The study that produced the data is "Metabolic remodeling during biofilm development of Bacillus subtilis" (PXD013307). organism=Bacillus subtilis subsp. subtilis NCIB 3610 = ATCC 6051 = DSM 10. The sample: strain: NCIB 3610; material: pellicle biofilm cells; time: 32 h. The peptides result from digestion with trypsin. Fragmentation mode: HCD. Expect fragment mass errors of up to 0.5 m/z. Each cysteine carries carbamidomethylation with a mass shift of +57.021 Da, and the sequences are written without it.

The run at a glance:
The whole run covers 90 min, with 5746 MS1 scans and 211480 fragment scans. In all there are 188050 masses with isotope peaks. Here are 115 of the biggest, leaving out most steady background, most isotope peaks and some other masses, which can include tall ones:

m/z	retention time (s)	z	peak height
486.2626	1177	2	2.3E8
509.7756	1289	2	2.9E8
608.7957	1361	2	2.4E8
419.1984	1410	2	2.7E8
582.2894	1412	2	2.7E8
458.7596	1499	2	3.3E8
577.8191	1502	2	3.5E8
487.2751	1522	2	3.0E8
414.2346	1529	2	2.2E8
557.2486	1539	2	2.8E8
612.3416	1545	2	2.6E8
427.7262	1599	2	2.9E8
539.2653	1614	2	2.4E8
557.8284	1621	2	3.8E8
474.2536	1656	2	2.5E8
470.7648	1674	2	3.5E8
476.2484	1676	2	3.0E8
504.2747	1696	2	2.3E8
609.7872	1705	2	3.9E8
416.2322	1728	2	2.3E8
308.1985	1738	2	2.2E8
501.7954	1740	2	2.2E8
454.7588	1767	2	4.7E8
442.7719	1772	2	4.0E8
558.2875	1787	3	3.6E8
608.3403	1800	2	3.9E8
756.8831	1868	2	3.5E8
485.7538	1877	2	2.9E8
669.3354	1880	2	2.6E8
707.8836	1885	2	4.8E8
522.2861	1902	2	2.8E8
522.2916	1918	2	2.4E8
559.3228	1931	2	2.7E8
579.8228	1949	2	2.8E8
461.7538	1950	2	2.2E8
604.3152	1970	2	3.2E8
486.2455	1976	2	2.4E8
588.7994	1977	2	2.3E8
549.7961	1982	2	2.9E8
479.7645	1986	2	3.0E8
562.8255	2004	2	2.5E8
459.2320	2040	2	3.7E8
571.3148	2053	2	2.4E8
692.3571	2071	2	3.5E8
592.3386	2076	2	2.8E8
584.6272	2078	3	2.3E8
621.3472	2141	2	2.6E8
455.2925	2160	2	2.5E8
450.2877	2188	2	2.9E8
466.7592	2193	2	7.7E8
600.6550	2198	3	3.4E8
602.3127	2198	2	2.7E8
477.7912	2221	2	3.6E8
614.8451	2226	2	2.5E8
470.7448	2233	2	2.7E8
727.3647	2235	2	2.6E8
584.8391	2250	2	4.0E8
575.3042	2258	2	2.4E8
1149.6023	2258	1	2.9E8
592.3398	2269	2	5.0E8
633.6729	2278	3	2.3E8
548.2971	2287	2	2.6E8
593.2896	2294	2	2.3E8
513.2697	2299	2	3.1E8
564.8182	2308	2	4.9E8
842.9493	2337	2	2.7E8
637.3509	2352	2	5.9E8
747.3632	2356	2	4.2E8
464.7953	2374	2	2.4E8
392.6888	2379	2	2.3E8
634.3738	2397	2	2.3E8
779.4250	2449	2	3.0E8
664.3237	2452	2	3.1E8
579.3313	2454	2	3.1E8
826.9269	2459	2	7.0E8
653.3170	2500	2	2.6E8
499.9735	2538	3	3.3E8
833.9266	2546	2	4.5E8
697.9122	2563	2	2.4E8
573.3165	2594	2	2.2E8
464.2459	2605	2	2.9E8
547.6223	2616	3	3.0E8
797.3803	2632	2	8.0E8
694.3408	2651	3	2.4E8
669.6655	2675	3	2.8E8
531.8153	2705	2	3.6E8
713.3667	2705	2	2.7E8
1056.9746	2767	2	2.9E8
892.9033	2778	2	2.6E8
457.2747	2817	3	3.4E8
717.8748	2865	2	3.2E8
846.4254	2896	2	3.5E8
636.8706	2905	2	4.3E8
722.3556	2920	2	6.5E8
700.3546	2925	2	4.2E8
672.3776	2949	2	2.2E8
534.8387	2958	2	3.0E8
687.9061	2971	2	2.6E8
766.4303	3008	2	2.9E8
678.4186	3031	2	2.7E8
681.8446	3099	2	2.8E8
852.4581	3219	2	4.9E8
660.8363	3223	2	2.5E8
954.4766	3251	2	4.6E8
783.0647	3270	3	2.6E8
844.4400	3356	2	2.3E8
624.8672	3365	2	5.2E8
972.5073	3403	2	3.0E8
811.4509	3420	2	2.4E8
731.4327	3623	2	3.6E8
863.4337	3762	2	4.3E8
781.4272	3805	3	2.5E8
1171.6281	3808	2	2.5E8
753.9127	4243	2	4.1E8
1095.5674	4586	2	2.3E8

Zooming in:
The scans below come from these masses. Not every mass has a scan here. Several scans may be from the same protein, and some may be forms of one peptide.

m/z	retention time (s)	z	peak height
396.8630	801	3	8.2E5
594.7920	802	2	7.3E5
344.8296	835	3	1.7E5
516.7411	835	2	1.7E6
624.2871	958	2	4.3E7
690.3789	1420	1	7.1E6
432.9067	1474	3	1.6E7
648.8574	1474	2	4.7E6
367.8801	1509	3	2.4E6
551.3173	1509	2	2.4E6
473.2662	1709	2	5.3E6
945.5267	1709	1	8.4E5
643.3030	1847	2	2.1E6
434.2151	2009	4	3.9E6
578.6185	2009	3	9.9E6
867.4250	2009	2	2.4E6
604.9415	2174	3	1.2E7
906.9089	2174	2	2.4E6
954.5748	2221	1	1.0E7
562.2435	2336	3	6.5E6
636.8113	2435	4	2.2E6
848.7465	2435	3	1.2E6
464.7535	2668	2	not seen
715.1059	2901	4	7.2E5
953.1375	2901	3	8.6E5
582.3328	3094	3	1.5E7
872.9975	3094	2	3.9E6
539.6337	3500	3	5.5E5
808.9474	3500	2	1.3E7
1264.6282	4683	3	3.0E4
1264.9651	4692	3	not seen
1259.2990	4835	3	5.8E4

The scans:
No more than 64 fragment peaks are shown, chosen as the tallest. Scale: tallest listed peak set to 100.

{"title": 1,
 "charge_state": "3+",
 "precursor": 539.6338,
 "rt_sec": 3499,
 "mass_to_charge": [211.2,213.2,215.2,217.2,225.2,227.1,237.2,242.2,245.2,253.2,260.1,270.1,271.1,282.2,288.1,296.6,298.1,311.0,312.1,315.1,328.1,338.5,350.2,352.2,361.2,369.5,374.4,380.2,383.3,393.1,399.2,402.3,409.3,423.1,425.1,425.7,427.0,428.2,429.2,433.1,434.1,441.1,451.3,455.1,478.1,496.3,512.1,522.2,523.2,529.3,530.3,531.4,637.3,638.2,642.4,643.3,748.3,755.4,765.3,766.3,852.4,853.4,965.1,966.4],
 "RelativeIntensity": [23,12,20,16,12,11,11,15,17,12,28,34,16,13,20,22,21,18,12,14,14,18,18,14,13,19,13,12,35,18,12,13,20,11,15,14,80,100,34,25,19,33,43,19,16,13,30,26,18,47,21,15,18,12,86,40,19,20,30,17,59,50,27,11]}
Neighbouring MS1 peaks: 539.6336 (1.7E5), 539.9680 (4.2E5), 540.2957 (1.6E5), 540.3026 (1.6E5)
ID: WTYWQPLITPALK
ID confidence: 99%
Assigned peaks:
* 260.1 = y2
* 428.2 = y4
* 529.3 = y5
* 642.4 = y6
* 755.4 = y7
* 852.4 = y8
* 427.0 = y8^2
* 288.1 = b2
* 451.3 = b3
* 637.3 = b4
* 765.3 = b5
* 383.3 = b5^2
* 270.1 = b2-H2O
* 433.1 = b3-H2O
* 748.3 = b5-NH3
* 429.2 = y4+i
* 530.3 = y5+i
* 643.3 = y6+i
* 766.3 = b5+i

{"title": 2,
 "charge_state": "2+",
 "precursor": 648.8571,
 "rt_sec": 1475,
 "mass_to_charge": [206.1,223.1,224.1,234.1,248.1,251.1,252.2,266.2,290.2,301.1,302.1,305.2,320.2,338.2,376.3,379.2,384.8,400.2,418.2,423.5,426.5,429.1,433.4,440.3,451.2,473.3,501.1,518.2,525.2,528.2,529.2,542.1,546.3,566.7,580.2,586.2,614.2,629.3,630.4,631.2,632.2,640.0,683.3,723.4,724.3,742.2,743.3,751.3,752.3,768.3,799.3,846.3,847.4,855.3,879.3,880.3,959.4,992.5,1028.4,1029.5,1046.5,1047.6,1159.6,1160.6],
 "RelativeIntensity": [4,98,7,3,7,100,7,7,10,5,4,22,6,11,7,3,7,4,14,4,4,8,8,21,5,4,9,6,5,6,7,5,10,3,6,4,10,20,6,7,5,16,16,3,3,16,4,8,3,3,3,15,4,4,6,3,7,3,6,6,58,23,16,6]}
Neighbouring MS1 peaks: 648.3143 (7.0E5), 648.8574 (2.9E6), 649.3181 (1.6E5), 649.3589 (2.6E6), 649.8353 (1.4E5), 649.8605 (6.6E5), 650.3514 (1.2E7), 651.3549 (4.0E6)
ID: HLSIYHQIGTK
ID confidence: 99%
Assigned peaks:
* 248.1 = y2
* 305.2 = y3
* 418.2 = y4
* 546.3 = y5
* 683.3 = y6
* 846.3 = y7
* 959.4 = y8
* 1046.5 = y9
* 1159.6 = y10
* 580.2 = y10^2
* 251.1 = b2
* 338.2 = b3
* 451.2 = b4
* 614.2 = b5
* 751.3 = b6
* 879.3 = b7
* 440.3 = b7^2
* 992.5 = b8
* 400.2 = y4-H2O
* 528.2 = y5-H2O
* 529.2 = y5-NH3
* 1028.4 = y9-H2O
* 1029.5 = y9-NH3
* 320.2 = b3-H2O
* 223.1 = a2
* 723.4 = a6
* 640.0 = p-H2O^2
* 752.3 = b6+i
* 847.4 = y7+i
* 880.3 = b7+i
* 1047.6 = y9+i
* 1160.6 = y10+i

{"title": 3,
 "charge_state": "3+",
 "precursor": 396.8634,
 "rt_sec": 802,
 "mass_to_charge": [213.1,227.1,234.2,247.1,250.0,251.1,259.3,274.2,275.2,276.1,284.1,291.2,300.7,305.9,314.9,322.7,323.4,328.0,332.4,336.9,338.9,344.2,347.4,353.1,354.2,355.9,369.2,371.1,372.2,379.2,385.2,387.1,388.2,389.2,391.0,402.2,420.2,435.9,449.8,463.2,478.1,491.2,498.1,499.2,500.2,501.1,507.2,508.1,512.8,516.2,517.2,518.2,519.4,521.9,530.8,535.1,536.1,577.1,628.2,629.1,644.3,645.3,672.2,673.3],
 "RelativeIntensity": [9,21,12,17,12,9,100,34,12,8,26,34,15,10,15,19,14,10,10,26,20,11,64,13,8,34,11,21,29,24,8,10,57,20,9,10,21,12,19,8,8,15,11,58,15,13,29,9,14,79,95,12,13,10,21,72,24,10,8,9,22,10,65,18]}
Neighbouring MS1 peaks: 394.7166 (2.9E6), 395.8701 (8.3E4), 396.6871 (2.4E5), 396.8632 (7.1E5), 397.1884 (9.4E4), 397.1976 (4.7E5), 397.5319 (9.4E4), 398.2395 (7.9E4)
ID: RNTYHPEGSK
ID confidence: 99%
Assigned peaks:
* 234.2 = y2
* 291.2 = y3
* 420.2 = y4
* 517.2 = y5
* 259.3 = y5^2
* 372.2 = b3
* 535.1 = b4
* 672.2 = b5
* 336.9 = b5^2
* 385.2 = b6^2
* 449.8 = b7^2
* 478.1 = b8^2
* 521.9 = b9^2
* 344.2 = a3
* 536.1 = b4+i
* 673.3 = b5+i

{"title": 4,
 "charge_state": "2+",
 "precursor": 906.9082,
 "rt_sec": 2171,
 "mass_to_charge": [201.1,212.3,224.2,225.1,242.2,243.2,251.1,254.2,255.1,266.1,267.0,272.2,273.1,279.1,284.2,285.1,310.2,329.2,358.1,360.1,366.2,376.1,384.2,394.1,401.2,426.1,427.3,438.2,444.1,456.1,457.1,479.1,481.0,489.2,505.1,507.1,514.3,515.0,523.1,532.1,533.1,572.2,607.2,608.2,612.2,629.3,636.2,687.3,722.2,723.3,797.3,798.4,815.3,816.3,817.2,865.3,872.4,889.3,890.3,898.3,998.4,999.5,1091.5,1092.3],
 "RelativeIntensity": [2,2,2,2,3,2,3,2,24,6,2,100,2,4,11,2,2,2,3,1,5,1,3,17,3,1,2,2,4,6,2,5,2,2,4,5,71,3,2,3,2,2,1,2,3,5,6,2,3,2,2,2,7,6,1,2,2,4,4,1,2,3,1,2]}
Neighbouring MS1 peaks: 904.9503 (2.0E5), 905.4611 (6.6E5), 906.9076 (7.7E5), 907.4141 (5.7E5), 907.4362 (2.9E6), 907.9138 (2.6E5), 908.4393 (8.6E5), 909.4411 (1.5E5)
ID: KLSDYDFEPFDGDHK
ID confidence: 90%
Assigned peaks:
* 284.2 = y2
* 456.1 = y4
* 815.3 = y7
* 242.2 = b2
* 329.2 = b3
* 444.1 = b4
* 722.2 = b6
* 266.1 = y2-H2O
* 797.3 = y7-H2O
* 224.2 = b2-H2O
* 457.1 = y4+i

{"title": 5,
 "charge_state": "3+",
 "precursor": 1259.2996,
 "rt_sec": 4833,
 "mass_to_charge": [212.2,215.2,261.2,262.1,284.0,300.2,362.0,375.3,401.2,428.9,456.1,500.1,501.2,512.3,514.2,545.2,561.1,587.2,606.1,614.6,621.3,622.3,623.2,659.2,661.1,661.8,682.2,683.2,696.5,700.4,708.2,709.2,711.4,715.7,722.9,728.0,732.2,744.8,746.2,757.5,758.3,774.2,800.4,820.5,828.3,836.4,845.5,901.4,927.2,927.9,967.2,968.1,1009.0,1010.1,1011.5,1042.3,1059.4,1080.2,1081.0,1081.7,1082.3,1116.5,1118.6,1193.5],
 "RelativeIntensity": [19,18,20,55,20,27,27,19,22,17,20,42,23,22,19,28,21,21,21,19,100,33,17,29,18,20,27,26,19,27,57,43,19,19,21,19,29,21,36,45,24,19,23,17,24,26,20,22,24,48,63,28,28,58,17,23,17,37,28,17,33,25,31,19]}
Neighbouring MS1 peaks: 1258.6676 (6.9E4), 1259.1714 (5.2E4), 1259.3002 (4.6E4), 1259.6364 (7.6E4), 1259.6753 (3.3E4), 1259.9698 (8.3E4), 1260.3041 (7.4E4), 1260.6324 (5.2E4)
ID: TLIGDSLGATVSLMTALDYPNMFGNIIMQSPYVDK
ID confidence: 90%
Assigned peaks:
* 262.1 = y2
* 621.3 = y5
* 708.2 = y6
* 836.4 = y7
* 967.2 = y8
* 1080.2 = y9
* 1193.5 = y10
* 1009.0 = y17^2
* 215.2 = b2
* 500.1 = b5
* 587.2 = b6
* 700.4 = b7
* 757.5 = b8
* 828.3 = b9
* 300.2 = a3
* 622.3 = y5+i
* 758.3 = b8+i
* 968.1 = y8+i

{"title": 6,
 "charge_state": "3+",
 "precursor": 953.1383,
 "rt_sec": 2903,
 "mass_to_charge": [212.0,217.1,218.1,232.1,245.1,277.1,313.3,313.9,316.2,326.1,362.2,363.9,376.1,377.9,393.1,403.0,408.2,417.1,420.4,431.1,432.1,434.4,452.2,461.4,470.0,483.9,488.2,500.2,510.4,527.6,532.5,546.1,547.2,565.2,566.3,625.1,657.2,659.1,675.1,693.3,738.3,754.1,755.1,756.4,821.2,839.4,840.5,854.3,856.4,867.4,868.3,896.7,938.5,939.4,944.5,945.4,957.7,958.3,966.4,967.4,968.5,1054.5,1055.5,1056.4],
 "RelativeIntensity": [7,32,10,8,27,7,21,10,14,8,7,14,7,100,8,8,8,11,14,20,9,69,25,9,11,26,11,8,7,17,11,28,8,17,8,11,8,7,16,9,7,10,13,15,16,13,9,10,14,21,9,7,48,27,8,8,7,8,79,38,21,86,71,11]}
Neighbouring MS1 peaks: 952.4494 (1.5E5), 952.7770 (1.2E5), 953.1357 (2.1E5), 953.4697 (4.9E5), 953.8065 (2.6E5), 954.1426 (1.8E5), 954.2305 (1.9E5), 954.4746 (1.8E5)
ID: RFIAHELVPFADDEYPTYQIGYGR
ID confidence: 99%
Assigned peaks:
* 232.1 = y2
* 452.2 = y4
* 565.2 = y5
* 693.3 = y6
* 856.4 = y7
* 1054.5 = y9
* 417.1 = b3
* 488.2 = b4
* 313.3 = b5^2
* 377.9 = b6^2
* 867.4 = b7
* 434.4 = b7^2
* 966.4 = b8
* 483.9 = b8^2
* 532.5 = b9^2
* 756.4 = b13^2
* 821.2 = b14^2
* 938.5 = a8
* 839.4 = a7 or y7-NH3
* 566.3 = y5+i
* 868.3 = b7+i
* 967.4 = b8+i
* 1055.5 = y9+i

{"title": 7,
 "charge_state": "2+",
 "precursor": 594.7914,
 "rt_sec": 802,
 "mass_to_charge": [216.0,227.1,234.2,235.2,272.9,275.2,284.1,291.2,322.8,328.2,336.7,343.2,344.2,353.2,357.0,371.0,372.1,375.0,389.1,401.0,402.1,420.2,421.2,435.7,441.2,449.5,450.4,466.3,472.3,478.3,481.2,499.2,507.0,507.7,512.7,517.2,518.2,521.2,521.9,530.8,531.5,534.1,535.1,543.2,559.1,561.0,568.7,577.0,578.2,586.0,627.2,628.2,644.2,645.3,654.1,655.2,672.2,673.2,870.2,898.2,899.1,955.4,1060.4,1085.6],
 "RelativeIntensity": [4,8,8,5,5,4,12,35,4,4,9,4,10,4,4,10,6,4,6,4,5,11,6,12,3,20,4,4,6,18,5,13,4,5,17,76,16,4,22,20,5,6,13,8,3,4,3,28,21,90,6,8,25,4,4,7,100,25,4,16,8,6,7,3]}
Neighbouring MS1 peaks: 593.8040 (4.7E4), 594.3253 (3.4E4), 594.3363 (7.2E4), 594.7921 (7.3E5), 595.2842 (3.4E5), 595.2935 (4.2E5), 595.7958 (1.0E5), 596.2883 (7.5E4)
Same neutral mass as scan 3, at another charge and at about the same time. Recurring here: scan 3's b5, b5^2, b8^2, b9^2, y2, y3, y4 and y5.
ID: RNTYHPEGSK
ID confidence: 99%
Assigned peaks:
* 234.2 = y2
* 291.2 = y3
* 420.2 = y4
* 517.2 = y5
* 535.1 = b4
* 672.2 = b5
* 336.7 = b5^2
* 898.2 = b7
* 955.4 = b8
* 478.3 = b8^2
* 521.9 = b9^2
* 216.0 = y2-H2O
* 402.1 = y4-H2O
* 499.2 = y5-H2O
* 655.2 = b5-NH3
* 344.2 = a3
* 644.2 = a5
* 586.0 = p-H2O^2
* 673.2 = b5+i
* 899.1 = b7+i

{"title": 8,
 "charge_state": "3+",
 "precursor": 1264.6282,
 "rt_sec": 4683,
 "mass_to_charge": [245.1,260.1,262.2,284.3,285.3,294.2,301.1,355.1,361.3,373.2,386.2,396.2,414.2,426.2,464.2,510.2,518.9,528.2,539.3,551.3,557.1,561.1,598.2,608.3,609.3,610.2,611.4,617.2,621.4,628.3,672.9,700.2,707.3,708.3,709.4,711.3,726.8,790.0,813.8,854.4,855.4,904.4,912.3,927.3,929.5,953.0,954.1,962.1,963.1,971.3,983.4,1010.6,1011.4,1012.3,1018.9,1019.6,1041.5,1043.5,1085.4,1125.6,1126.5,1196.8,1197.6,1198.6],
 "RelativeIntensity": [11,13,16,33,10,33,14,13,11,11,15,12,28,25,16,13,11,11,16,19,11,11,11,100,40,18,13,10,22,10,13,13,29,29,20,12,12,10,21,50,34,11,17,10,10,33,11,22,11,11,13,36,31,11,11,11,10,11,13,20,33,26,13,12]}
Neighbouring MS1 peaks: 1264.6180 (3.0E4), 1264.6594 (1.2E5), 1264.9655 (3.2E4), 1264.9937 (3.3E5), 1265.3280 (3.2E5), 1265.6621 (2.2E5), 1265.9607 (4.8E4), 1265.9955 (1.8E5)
Relative to scan 5, the neutral mass is about 15.99 Da heavier. Shared peaks include scan 5's y2, y5 and y6. Moved by the same mass: that scan's y8 to 983.4.
ID: TLIGDSLGATVSLMTALDYPNMFGNIIM[+15.9949]QSPYVDK
ID confidence: 50%
Next best: TLIGDSLGATVSLM[+15.9949]TALDYPNMFGNIIMQSPYVDK (prob. 5%); none of these (prob. 45%)
These differ only in where the modification sits.
Assigned peaks for the leading candidate:
* 262.2 = y2
* 361.3 = y3
* 621.4 = y5
* 708.3 = y6
* 983.4 = y8
* 294.2 = b6^2
* 929.5 = b10
* 962.1 = b19^2
* 1010.6 = b20^2
* 953.0 = b19-H2O^2

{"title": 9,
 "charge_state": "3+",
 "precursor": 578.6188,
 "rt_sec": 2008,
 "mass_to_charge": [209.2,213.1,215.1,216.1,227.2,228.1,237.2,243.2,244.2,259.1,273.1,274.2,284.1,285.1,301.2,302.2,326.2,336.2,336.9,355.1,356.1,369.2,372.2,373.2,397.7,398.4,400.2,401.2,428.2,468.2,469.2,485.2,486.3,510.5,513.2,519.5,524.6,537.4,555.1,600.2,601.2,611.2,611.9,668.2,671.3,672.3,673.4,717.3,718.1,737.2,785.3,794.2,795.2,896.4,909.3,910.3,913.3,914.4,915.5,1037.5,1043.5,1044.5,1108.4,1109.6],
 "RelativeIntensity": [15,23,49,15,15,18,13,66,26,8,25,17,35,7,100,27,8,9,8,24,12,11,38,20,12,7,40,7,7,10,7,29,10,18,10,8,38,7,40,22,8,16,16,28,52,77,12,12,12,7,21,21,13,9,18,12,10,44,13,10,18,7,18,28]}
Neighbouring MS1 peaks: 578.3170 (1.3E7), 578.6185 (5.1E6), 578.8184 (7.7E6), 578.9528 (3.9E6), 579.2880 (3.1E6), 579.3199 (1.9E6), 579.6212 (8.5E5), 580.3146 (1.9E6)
ID: YHVIIAQDGHDYFR
ID confidence: 99%
Assigned peaks:
* 485.2 = y3
* 243.2 = y3^2
* 600.2 = y4
* 737.2 = y5
* 369.2 = y5^2
* 794.2 = y6
* 397.7 = y6^2
* 909.3 = y7
* 1037.5 = y8
* 519.5 = y8^2
* 1108.4 = y9
* 555.1 = y9^2
* 611.2 = y10^2
* 668.2 = y11^2
* 717.3 = y12^2
* 524.6 = y13^3
* 301.2 = b2
* 400.2 = b3
* 513.2 = b4
* 468.2 = y3-NH3
* 273.1 = a2
* 372.2 = a3
* 401.2 = b3+i
* 486.3 = y3+i
* 601.2 = y4+i
* 795.2 = y6+i
* 910.3 = y7+i

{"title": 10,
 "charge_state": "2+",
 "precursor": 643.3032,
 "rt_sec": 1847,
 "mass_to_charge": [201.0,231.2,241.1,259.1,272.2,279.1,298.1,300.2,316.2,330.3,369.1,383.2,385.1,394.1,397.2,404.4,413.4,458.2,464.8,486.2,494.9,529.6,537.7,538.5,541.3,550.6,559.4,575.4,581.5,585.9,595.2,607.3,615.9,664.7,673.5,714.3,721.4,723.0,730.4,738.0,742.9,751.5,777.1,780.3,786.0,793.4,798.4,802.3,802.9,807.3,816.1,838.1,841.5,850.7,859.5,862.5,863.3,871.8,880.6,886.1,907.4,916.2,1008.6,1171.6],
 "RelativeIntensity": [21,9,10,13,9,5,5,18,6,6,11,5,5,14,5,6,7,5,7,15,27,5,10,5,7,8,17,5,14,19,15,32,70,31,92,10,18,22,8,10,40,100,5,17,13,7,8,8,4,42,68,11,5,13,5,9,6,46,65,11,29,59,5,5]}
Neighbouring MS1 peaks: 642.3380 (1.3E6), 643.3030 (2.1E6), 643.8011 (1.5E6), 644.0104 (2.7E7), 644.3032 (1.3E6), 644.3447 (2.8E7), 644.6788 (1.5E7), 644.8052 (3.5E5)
ID: no reliable match

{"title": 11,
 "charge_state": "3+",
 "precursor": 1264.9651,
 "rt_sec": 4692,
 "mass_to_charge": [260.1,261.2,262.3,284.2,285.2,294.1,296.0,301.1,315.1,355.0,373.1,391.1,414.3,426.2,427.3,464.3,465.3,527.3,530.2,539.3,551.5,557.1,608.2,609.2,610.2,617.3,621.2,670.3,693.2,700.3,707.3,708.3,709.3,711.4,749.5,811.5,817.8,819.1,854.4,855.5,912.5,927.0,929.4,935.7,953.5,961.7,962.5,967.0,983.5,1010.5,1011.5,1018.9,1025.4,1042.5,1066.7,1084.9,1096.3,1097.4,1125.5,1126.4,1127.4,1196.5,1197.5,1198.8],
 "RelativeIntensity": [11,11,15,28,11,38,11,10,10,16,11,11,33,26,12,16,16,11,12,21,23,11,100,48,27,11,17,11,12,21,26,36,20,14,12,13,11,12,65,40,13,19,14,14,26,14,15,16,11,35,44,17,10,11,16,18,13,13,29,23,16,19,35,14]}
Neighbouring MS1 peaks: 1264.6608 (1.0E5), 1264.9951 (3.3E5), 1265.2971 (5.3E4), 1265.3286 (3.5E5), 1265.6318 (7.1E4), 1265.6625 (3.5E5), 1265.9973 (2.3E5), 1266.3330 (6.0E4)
ID: TLIGDSLGATVSLMTALDYPNMFGNIIM[+15.9949]QSPYVDK at M+1
ID confidence: 45%
Next best: TLIGDSLGATVSLM[+15.9949]TALDYPNMFGNIIMQSPYVDK at M+1 (prob. 10%); none of these (prob. 45%)
These differ only in where the modification sits.
Assigned peaks for the leading candidate:
* 262.3 = y2
* 621.2 = y5
* 708.3 = y6
* 983.5 = y8
* 294.1 = b6^2
* 700.3 = b7
* 929.4 = b10
* 1010.5 = b20^2
* 1197.5 = b23-H2O^2
* 709.3 = y6+i

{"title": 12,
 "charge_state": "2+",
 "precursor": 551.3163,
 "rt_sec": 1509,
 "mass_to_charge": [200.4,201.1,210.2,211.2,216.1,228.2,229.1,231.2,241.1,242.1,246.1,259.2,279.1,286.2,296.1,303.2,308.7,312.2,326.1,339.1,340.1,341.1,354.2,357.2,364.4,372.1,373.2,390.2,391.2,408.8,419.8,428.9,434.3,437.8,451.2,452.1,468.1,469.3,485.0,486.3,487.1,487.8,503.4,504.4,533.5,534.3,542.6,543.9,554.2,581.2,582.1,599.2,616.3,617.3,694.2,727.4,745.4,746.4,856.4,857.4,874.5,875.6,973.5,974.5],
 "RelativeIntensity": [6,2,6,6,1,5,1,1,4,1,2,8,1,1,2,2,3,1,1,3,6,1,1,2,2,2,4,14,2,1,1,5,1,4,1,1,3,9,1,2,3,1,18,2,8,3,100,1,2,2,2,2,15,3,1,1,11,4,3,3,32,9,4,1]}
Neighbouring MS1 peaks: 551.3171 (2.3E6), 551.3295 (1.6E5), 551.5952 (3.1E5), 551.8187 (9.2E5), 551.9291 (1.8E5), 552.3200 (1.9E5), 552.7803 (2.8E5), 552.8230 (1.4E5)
ID: QVEELLSKR
ID confidence: 99%
Assigned peaks:
* 303.2 = y2
* 390.2 = y3
* 503.4 = y4
* 616.3 = y5
* 308.7 = y5^2
* 745.4 = y6
* 874.5 = y7
* 437.8 = y7^2
* 973.5 = y8
* 228.2 = b2
* 372.1 = y3-H2O
* 856.4 = y7-H2O
* 210.2 = b2-H2O
* 339.1 = b3-H2O
* 340.1 = b3-NH3
* 468.1 = b4-H2O
* 469.3 = b4-NH3
* 581.2 = b5-H2O
* 542.6 = p-H2O^2
* 391.2 = y3+i
* 504.4 = y4+i
* 617.3 = y5+i
* 746.4 = y6+i
* 875.6 = y7+i
* 974.5 = y8+i

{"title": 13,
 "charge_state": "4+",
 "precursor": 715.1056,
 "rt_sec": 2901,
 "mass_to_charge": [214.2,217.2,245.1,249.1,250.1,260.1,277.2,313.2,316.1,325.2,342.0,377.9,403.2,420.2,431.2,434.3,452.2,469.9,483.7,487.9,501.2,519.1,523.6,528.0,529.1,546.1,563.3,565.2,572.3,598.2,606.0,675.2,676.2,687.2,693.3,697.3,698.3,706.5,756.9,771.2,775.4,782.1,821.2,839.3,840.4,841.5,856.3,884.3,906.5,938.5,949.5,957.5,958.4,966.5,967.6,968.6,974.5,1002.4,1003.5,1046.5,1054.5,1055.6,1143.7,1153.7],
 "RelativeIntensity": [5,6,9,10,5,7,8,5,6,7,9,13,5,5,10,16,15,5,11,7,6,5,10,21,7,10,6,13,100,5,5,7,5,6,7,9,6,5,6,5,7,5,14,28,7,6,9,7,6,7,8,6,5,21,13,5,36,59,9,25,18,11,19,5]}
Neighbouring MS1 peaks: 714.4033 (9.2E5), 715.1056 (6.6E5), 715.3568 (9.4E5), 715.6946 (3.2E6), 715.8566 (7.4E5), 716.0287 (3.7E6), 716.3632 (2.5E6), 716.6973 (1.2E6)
The same neutral mass as scan 6, in a different charge state and at about the same time. Recurring here: that scan's b8, b8^2, b14^2, y4, y5, y6, y7 and y9.
ID: RFIAHELVPFADDEYPTYQIGYGR
ID confidence: 99%
Assigned peaks:
* 452.2 = y4
* 565.2 = y5
* 693.3 = y6
* 856.3 = y7
* 957.5 = y8
* 1054.5 = y9
* 528.0 = y9^2
* 245.1 = b4^2
* 313.2 = b5^2
* 377.9 = b6^2
* 434.3 = b7^2
* 966.5 = b8
* 483.7 = b8^2
* 821.2 = b14^2
* 839.3 = y7-NH3
* 949.5 = b8-NH3
* 1046.5 = b9-NH3
* 938.5 = a8
* 840.4 = y7-NH3+i
* 967.6 = b8+i
* 1055.6 = y9+i

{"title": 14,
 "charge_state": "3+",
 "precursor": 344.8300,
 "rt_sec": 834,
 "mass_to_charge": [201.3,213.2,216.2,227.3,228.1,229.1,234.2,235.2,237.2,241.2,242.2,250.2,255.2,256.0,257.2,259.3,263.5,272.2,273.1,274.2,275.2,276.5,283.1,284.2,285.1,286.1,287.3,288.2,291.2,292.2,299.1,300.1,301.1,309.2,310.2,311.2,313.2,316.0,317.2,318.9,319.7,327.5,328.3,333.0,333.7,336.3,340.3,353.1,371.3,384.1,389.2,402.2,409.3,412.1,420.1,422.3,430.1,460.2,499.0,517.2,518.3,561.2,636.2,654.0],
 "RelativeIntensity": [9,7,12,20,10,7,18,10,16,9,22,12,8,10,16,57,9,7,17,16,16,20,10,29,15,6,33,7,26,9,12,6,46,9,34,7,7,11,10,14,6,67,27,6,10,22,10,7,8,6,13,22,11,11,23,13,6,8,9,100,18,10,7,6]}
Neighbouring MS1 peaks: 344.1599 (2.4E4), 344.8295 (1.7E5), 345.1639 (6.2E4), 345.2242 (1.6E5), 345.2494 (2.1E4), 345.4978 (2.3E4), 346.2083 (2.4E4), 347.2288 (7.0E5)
Against scan 7, the neutral mass is about 156.10 Da lighter. Recurring here: scan 7's y2, y3, y4 and y5.
ID: NTYHPEGSK
ID confidence: 99%
Assigned peaks:
* 234.2 = y2
* 291.2 = y3
* 420.1 = y4
* 517.2 = y5
* 259.3 = y5^2
* 327.5 = y6^2
* 409.3 = y7^2
* 216.2 = b2 or y2-H2O
* 518.3 = y5+i

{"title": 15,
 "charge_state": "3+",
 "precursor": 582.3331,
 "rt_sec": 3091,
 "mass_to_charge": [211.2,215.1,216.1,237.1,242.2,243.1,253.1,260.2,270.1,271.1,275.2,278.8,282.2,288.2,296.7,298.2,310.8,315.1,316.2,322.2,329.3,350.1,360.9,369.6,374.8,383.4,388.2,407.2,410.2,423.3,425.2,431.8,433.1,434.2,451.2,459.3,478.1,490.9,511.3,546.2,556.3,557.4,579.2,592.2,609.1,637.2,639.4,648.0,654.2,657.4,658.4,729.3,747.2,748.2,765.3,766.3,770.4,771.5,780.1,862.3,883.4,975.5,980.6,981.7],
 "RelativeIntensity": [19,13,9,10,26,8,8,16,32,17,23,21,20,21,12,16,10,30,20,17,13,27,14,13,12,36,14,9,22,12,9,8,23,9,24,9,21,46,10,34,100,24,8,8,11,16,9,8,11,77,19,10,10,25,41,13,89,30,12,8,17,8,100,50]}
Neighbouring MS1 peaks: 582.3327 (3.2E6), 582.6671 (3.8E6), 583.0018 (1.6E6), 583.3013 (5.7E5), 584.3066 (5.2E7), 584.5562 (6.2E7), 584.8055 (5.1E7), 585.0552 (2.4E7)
Compared with scan 1, this peptide measures about 128.10 Da heavier. The peaks in common include scan 1's b3, b4 and b5. Moved by the same mass: that scan's y2 to 388.2 (y3 here), y4 to 556.3 (y5 here), y5 to 657.4 (y6 here), y6 to 770.4 (y7 here), y8 to 980.6 (y9 here).
ID: WTYWQPLITPALKK
ID confidence: 99%
Assigned peaks:
* 275.2 = y2
* 388.2 = y3
* 459.3 = y4
* 556.3 = y5
* 278.8 = y5^2
* 657.4 = y6
* 329.3 = y6^2
* 770.4 = y7
* 980.6 = y9
* 490.9 = y9^2
* 648.0 = y11^2
* 729.3 = y12^2
* 780.1 = y13^2
* 451.2 = b3
* 637.2 = b4
* 765.3 = b5
* 862.3 = b6
* 431.8 = b6^2
* 975.5 = b7
* 270.1 = b2-H2O
* 433.1 = b3-H2O
* 748.2 = b5-NH3
* 260.2 = a2
* 434.2 = b3-H2O+i
* 557.4 = y5+i
* 658.4 = y6+i
* 766.3 = b5+i
* 771.5 = y7+i
* 981.7 = y9+i

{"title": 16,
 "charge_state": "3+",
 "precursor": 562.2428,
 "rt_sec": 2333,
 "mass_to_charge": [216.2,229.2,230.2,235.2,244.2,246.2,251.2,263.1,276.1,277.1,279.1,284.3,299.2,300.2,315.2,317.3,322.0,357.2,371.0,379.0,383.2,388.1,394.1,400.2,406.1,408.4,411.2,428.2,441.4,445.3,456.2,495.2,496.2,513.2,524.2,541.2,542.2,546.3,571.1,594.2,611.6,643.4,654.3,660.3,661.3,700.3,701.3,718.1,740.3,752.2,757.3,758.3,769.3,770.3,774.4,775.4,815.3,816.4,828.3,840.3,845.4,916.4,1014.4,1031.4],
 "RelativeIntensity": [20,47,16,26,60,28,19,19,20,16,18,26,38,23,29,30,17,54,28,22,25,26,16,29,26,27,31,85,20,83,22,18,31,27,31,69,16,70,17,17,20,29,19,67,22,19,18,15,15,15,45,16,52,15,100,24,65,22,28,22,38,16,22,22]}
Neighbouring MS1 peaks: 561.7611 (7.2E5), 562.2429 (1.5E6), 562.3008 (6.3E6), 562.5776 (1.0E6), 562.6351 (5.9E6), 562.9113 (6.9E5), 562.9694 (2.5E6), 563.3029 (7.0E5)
Against scan 4, this peptide measures about 128.10 Da lighter. Recurring here: that scan's y2, y4 and y7. Moved by the same mass: that scan's b6 to 594.2 (b5 here).
ID: LSDYDFEPFDGDHK
ID confidence: 90%
Assigned peaks:
* 284.3 = y2
* 456.2 = y4
* 571.1 = y5
* 718.1 = y6
* 815.3 = y7
* 408.4 = y7^2
* 546.3 = y9^2
* 594.2 = b5
* 700.3 = y6-H2O
* 816.4 = y7+i

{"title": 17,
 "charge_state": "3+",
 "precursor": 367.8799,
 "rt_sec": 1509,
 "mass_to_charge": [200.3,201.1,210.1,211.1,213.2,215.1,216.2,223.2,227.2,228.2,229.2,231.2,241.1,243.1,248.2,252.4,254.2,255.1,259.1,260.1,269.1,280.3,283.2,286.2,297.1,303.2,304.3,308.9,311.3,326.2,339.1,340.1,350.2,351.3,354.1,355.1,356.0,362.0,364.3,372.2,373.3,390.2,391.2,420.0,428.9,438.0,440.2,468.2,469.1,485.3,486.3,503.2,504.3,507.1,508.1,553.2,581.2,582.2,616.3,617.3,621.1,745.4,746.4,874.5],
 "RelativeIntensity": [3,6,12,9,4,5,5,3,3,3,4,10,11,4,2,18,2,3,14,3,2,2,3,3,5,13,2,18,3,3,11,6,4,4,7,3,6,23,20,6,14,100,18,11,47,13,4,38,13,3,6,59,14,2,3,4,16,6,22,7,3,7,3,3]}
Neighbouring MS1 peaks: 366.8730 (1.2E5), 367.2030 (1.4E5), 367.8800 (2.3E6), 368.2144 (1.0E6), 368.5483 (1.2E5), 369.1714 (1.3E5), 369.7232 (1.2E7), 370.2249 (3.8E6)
The same neutral mass as scan 12, in a different charge state and at about the same time. Recurring here: that scan's y2, y3, y4, y5, y5^2, y6, y7 and y7^2.
ID: QVEELLSKR
ID confidence: 99%
Assigned peaks:
* 303.2 = y2
* 390.2 = y3
* 503.2 = y4
* 252.4 = y4^2
* 616.3 = y5
* 308.9 = y5^2
* 745.4 = y6
* 373.3 = y6^2
* 874.5 = y7
* 438.0 = y7^2
* 372.2 = y3-H2O
* 485.3 = y4-H2O
* 364.3 = y6-H2O^2
* 428.9 = y7-H2O^2
* 210.1 = b2-H2O
* 339.1 = b3-H2O
* 468.2 = b4-H2O
* 581.2 = b5-H2O
* 362.0 = p-H2O^3
* 391.2 = y3+i
* 469.1 = b4-H2O+i
* 504.3 = y4+i
* 617.3 = y5+i
* 746.4 = y6+i

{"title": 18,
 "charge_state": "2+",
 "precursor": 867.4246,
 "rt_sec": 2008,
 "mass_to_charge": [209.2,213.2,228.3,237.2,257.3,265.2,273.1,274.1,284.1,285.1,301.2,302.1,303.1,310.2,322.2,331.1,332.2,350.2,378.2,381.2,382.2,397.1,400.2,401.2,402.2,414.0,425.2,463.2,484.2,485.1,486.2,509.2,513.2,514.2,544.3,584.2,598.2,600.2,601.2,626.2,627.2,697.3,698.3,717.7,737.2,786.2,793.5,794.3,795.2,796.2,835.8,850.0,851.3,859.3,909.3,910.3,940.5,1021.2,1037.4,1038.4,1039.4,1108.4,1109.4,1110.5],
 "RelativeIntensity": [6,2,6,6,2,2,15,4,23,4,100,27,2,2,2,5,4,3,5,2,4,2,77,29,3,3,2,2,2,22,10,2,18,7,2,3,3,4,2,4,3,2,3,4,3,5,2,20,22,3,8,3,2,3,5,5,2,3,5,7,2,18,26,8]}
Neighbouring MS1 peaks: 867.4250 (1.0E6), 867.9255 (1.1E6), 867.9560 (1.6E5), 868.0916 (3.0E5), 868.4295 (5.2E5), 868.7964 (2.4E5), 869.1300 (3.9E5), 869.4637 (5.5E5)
Same neutral mass as scan 9, at another charge and at about the same time. Shared peaks include that scan's b4, y3, y4, y5, y6, y7, y8 and y9.
ID: YHVIIAQDGHDYFR
ID confidence: 99%
Assigned peaks:
* 322.2 = y2
* 485.1 = y3
* 600.2 = y4
* 737.2 = y5
* 794.3 = y6
* 909.3 = y7
* 1037.4 = y8
* 1108.4 = y9
* 301.2 = b2
* 400.2 = b3
* 513.2 = b4
* 626.2 = b5
* 697.3 = b6
* 940.5 = b8
* 382.2 = b3-H2O
* 273.1 = a2
* 598.2 = a5
* 401.2 = b3+i
* 514.2 = b4+i
* 601.2 = y4+i

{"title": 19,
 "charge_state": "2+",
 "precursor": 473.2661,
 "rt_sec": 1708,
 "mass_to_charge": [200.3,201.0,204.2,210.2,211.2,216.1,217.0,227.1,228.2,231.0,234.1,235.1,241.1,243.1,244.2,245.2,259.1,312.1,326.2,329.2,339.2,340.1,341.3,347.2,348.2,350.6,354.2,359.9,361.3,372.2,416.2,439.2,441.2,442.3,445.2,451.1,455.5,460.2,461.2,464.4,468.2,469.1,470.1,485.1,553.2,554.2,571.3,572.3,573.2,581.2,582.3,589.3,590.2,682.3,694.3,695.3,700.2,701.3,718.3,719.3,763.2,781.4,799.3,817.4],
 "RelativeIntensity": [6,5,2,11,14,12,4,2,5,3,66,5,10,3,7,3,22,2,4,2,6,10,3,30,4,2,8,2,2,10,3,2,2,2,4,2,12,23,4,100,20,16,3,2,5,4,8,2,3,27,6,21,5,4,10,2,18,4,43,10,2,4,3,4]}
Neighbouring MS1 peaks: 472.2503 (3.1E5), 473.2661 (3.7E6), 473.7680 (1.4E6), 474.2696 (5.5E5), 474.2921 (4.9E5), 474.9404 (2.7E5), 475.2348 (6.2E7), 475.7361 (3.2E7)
Relative to scan 17, the neutral mass is about 156.10 Da lighter. Shifted by that mass: scan 17's y3 to 234.1 (y2 here), y4 to 347.2 (y3 here), y5 to 460.2 (y4 here), y6 to 589.3 (y5 here), y7 to 718.3 (y6 here).
ID: QVEELLSK
ID confidence: 99%
Assigned peaks:
* 234.1 = y2
* 347.2 = y3
* 460.2 = y4
* 589.3 = y5
* 718.3 = y6
* 817.4 = y7
* 216.1 = y2-H2O
* 700.2 = y6-H2O
* 210.2 = b2-H2O
* 211.2 = b2-NH3
* 340.1 = b3-NH3
* 468.2 = b4-H2O
* 581.2 = b5-H2O
* 694.3 = b6-H2O
* 781.4 = b7-H2O
* 464.4 = p-H2O^2
* 461.2 = y4+i
* 590.2 = y5+i
* 719.3 = y6+i

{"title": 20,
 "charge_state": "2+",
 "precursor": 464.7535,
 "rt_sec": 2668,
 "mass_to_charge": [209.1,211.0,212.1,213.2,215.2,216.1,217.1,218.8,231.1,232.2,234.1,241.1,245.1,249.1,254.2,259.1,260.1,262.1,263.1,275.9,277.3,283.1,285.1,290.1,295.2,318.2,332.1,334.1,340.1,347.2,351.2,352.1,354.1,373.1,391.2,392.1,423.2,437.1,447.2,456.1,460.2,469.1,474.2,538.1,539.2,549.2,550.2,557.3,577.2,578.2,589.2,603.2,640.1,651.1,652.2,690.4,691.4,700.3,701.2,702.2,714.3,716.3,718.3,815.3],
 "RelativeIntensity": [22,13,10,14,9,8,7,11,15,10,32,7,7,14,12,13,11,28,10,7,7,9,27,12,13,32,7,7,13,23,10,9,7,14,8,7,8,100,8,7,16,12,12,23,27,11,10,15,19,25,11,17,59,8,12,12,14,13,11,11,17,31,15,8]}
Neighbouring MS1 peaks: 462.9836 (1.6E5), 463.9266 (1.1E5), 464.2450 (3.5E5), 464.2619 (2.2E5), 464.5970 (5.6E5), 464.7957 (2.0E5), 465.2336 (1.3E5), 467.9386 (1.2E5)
Compared with scan 19, the neutral mass is about 17.03 Da lighter. Shared peaks include scan 19's y2, y3, y4, y5 and y6.
ID: [-17.0265]-QVEELLSK
ID confidence: 99%
Assigned peaks:
* 234.1 = y2
* 347.2 = y3
* 460.2 = y4
* 589.2 = y5
* 295.2 = y5^2
* 718.3 = y6
* 211.0 = b2
* 340.1 = b3
* 469.1 = b4

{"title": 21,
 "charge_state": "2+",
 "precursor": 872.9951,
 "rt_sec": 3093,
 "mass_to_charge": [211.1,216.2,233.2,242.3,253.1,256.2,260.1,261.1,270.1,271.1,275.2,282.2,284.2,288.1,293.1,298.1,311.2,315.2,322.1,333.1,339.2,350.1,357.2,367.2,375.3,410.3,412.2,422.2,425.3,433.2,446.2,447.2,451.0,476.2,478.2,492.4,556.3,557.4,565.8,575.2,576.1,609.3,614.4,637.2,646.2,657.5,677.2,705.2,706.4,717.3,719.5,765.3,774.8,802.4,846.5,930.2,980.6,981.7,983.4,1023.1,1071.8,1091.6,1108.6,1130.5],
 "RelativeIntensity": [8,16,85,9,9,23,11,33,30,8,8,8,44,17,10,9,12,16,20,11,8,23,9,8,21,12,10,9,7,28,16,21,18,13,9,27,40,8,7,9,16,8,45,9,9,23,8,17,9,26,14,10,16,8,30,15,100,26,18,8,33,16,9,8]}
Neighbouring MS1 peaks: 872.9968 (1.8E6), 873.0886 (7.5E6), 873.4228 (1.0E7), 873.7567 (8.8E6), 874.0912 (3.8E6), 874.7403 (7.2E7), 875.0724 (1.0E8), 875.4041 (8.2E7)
The same neutral mass as scan 15, at another charge and at about the same time. The peaks in common include that scan's b3, b4, b5, y2, y5, y6 and y9.
ID: WTYWQPLITPALKK
ID confidence: 99%
Assigned peaks:
* 275.2 = y2
* 556.3 = y5
* 657.5 = y6
* 980.6 = y9
* 1108.6 = y10
* 288.1 = b2
* 451.0 = b3
* 637.2 = b4
* 765.3 = b5
* 1091.6 = y10-NH3
* 270.1 = b2-H2O
* 260.1 = a2
* 609.3 = a4
* 433.2 = b3-H2O or y8-H2O^2
* 557.4 = y5+i
* 981.7 = y9+i

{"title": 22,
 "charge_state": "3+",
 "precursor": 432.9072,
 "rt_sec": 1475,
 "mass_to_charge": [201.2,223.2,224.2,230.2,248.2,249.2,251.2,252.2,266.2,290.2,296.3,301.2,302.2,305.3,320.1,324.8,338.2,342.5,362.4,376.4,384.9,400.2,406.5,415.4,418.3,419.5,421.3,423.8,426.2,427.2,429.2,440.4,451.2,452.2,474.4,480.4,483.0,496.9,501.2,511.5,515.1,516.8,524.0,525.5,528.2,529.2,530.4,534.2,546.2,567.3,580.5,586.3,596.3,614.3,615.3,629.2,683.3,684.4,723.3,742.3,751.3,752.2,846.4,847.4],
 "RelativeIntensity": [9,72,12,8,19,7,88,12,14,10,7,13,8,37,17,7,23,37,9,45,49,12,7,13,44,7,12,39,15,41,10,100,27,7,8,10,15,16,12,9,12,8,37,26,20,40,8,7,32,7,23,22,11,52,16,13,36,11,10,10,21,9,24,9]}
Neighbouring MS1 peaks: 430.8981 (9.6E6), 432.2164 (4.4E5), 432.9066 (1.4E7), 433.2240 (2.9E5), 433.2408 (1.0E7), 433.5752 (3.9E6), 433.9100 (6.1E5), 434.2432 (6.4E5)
The same neutral mass as scan 2, at another charge and at about the same time. Recurring here: that scan's b7^2, y2, y3, y4, y5, y6, y7 and y10^2.
ID: HLSIYHQIGTK
ID confidence: 99%
Assigned peaks:
* 248.2 = y2
* 305.3 = y3
* 418.3 = y4
* 546.2 = y5
* 683.3 = y6
* 342.5 = y6^2
* 846.4 = y7
* 423.8 = y7^2
* 480.4 = y8^2
* 524.0 = y9^2
* 580.5 = y10^2
* 251.2 = b2
* 338.2 = b3
* 451.2 = b4
* 614.3 = b5
* 751.3 = b6
* 376.4 = b6^2
* 440.4 = b7^2
* 496.9 = b8^2
* 525.5 = b9^2
* 230.2 = y2-H2O
* 400.2 = y4-H2O
* 320.1 = b3-H2O
* 223.2 = a2
* 427.2 = p-H2O^3
* 419.5 = y4+i
* 452.2 = b4+i
* 615.3 = b5+i
* 684.4 = y6+i
* 752.2 = b6+i
* 847.4 = y7+i

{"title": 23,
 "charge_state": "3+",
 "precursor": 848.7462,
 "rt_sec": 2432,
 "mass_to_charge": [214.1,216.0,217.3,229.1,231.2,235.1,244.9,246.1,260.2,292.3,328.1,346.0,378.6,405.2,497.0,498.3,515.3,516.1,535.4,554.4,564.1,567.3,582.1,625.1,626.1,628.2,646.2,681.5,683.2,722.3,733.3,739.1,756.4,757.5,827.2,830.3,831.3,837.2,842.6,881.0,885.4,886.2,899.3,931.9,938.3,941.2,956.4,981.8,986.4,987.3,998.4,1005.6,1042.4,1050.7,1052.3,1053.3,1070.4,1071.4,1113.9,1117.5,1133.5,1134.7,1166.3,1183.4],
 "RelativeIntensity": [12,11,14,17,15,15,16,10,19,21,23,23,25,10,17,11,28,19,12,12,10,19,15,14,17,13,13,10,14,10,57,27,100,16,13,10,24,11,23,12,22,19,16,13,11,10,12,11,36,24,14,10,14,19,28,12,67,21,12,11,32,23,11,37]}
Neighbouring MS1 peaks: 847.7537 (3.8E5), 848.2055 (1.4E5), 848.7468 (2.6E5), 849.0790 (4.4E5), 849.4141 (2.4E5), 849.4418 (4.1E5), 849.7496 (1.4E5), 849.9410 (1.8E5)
ID: ETDVHTTDGNILDFTEPNRELK
ID confidence: 99%
Assigned peaks:
* 260.2 = y2
* 756.4 = y6
* 885.4 = y7
* 986.4 = y8
* 1133.5 = y9
* 567.3 = y9^2
* 681.5 = y11^2
* 881.0 = y15^2
* 931.9 = y16^2
* 1050.7 = y18^2
* 346.0 = b3
* 582.1 = b5
* 683.2 = b6
* 899.3 = b8
* 956.4 = b9
* 1070.4 = b10
* 1183.4 = b11
* 830.3 = b15^2
* 1052.3 = b10-H2O
* 757.5 = y6+i
* 987.3 = y8+i
* 1053.3 = b10-H2O+i
* 1071.4 = b10+i
* 1134.7 = y9+i

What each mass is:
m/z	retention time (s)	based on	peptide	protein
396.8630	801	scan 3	RNTYHPEGSK	yjcH
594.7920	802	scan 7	RNTYHPEGSK	yjcH
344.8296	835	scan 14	NTYHPEGSK	yjcH
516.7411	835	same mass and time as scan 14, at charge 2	NTYHPEGSK	yjcH
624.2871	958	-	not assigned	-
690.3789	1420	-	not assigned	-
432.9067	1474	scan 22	HLSIYHQIGTK	yjcH
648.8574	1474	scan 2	HLSIYHQIGTK	yjcH
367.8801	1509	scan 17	QVEELLSKR	yjcH
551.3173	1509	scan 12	QVEELLSKR	yjcH
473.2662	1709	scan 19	QVEELLSK	yjcH
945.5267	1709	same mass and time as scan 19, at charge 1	QVEELLSK	yjcH
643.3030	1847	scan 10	not assigned	-
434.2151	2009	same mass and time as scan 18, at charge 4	YHVIIAQDGHDYFR	yjcH
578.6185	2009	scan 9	YHVIIAQDGHDYFR	yjcH
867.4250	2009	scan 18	YHVIIAQDGHDYFR	yjcH
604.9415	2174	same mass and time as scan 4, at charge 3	KLSDYDFEPFDGDHK	yjcH
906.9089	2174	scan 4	KLSDYDFEPFDGDHK	yjcH
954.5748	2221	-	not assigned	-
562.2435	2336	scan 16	LSDYDFEPFDGDHK	yjcH
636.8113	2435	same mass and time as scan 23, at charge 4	ETDVHTTDGNILDFTEPNRELK	yjcH
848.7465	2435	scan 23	ETDVHTTDGNILDFTEPNRELK	yjcH
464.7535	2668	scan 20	[-17.0265]-QVEELLSK	yjcH
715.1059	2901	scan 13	RFIAHELVPFADDEYPTYQIGYGR	yjcH
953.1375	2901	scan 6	RFIAHELVPFADDEYPTYQIGYGR	yjcH
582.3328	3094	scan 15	WTYWQPLITPALKK	yjcH
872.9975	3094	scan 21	WTYWQPLITPALKK	yjcH
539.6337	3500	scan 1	WTYWQPLITPALK	yjcH
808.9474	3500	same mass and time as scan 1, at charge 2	WTYWQPLITPALK	yjcH
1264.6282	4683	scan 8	TLIGDSLGATVSLMTALDYPNMFGNIIM[+15.9949]QSPYVDK (uncertain)	yjcH, if the peptide is right
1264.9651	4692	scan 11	TLIGDSLGATVSLMTALDYPNMFGNIIM[+15.9949]QSPYVDK at M+1 (only a guess)	yjcH, if the peptide is right
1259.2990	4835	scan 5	TLIGDSLGATVSLMTALDYPNMFGNIIMQSPYVDK	yjcH

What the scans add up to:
- Scans 1, 2, 3, 4, 5, 6, 7, 9, 12, 13, 14, 15, 16, 17, 18, 19, 20, 21, 22 and 23: 13 peptides of Uncharacterized protein YjcH (yjcH, O31630). These scans cover residues 38-51, 58-66, 85-94, 100-158, 172-204 and 210-238 of its 240 residues. Scans 8 and 11 may belong here too.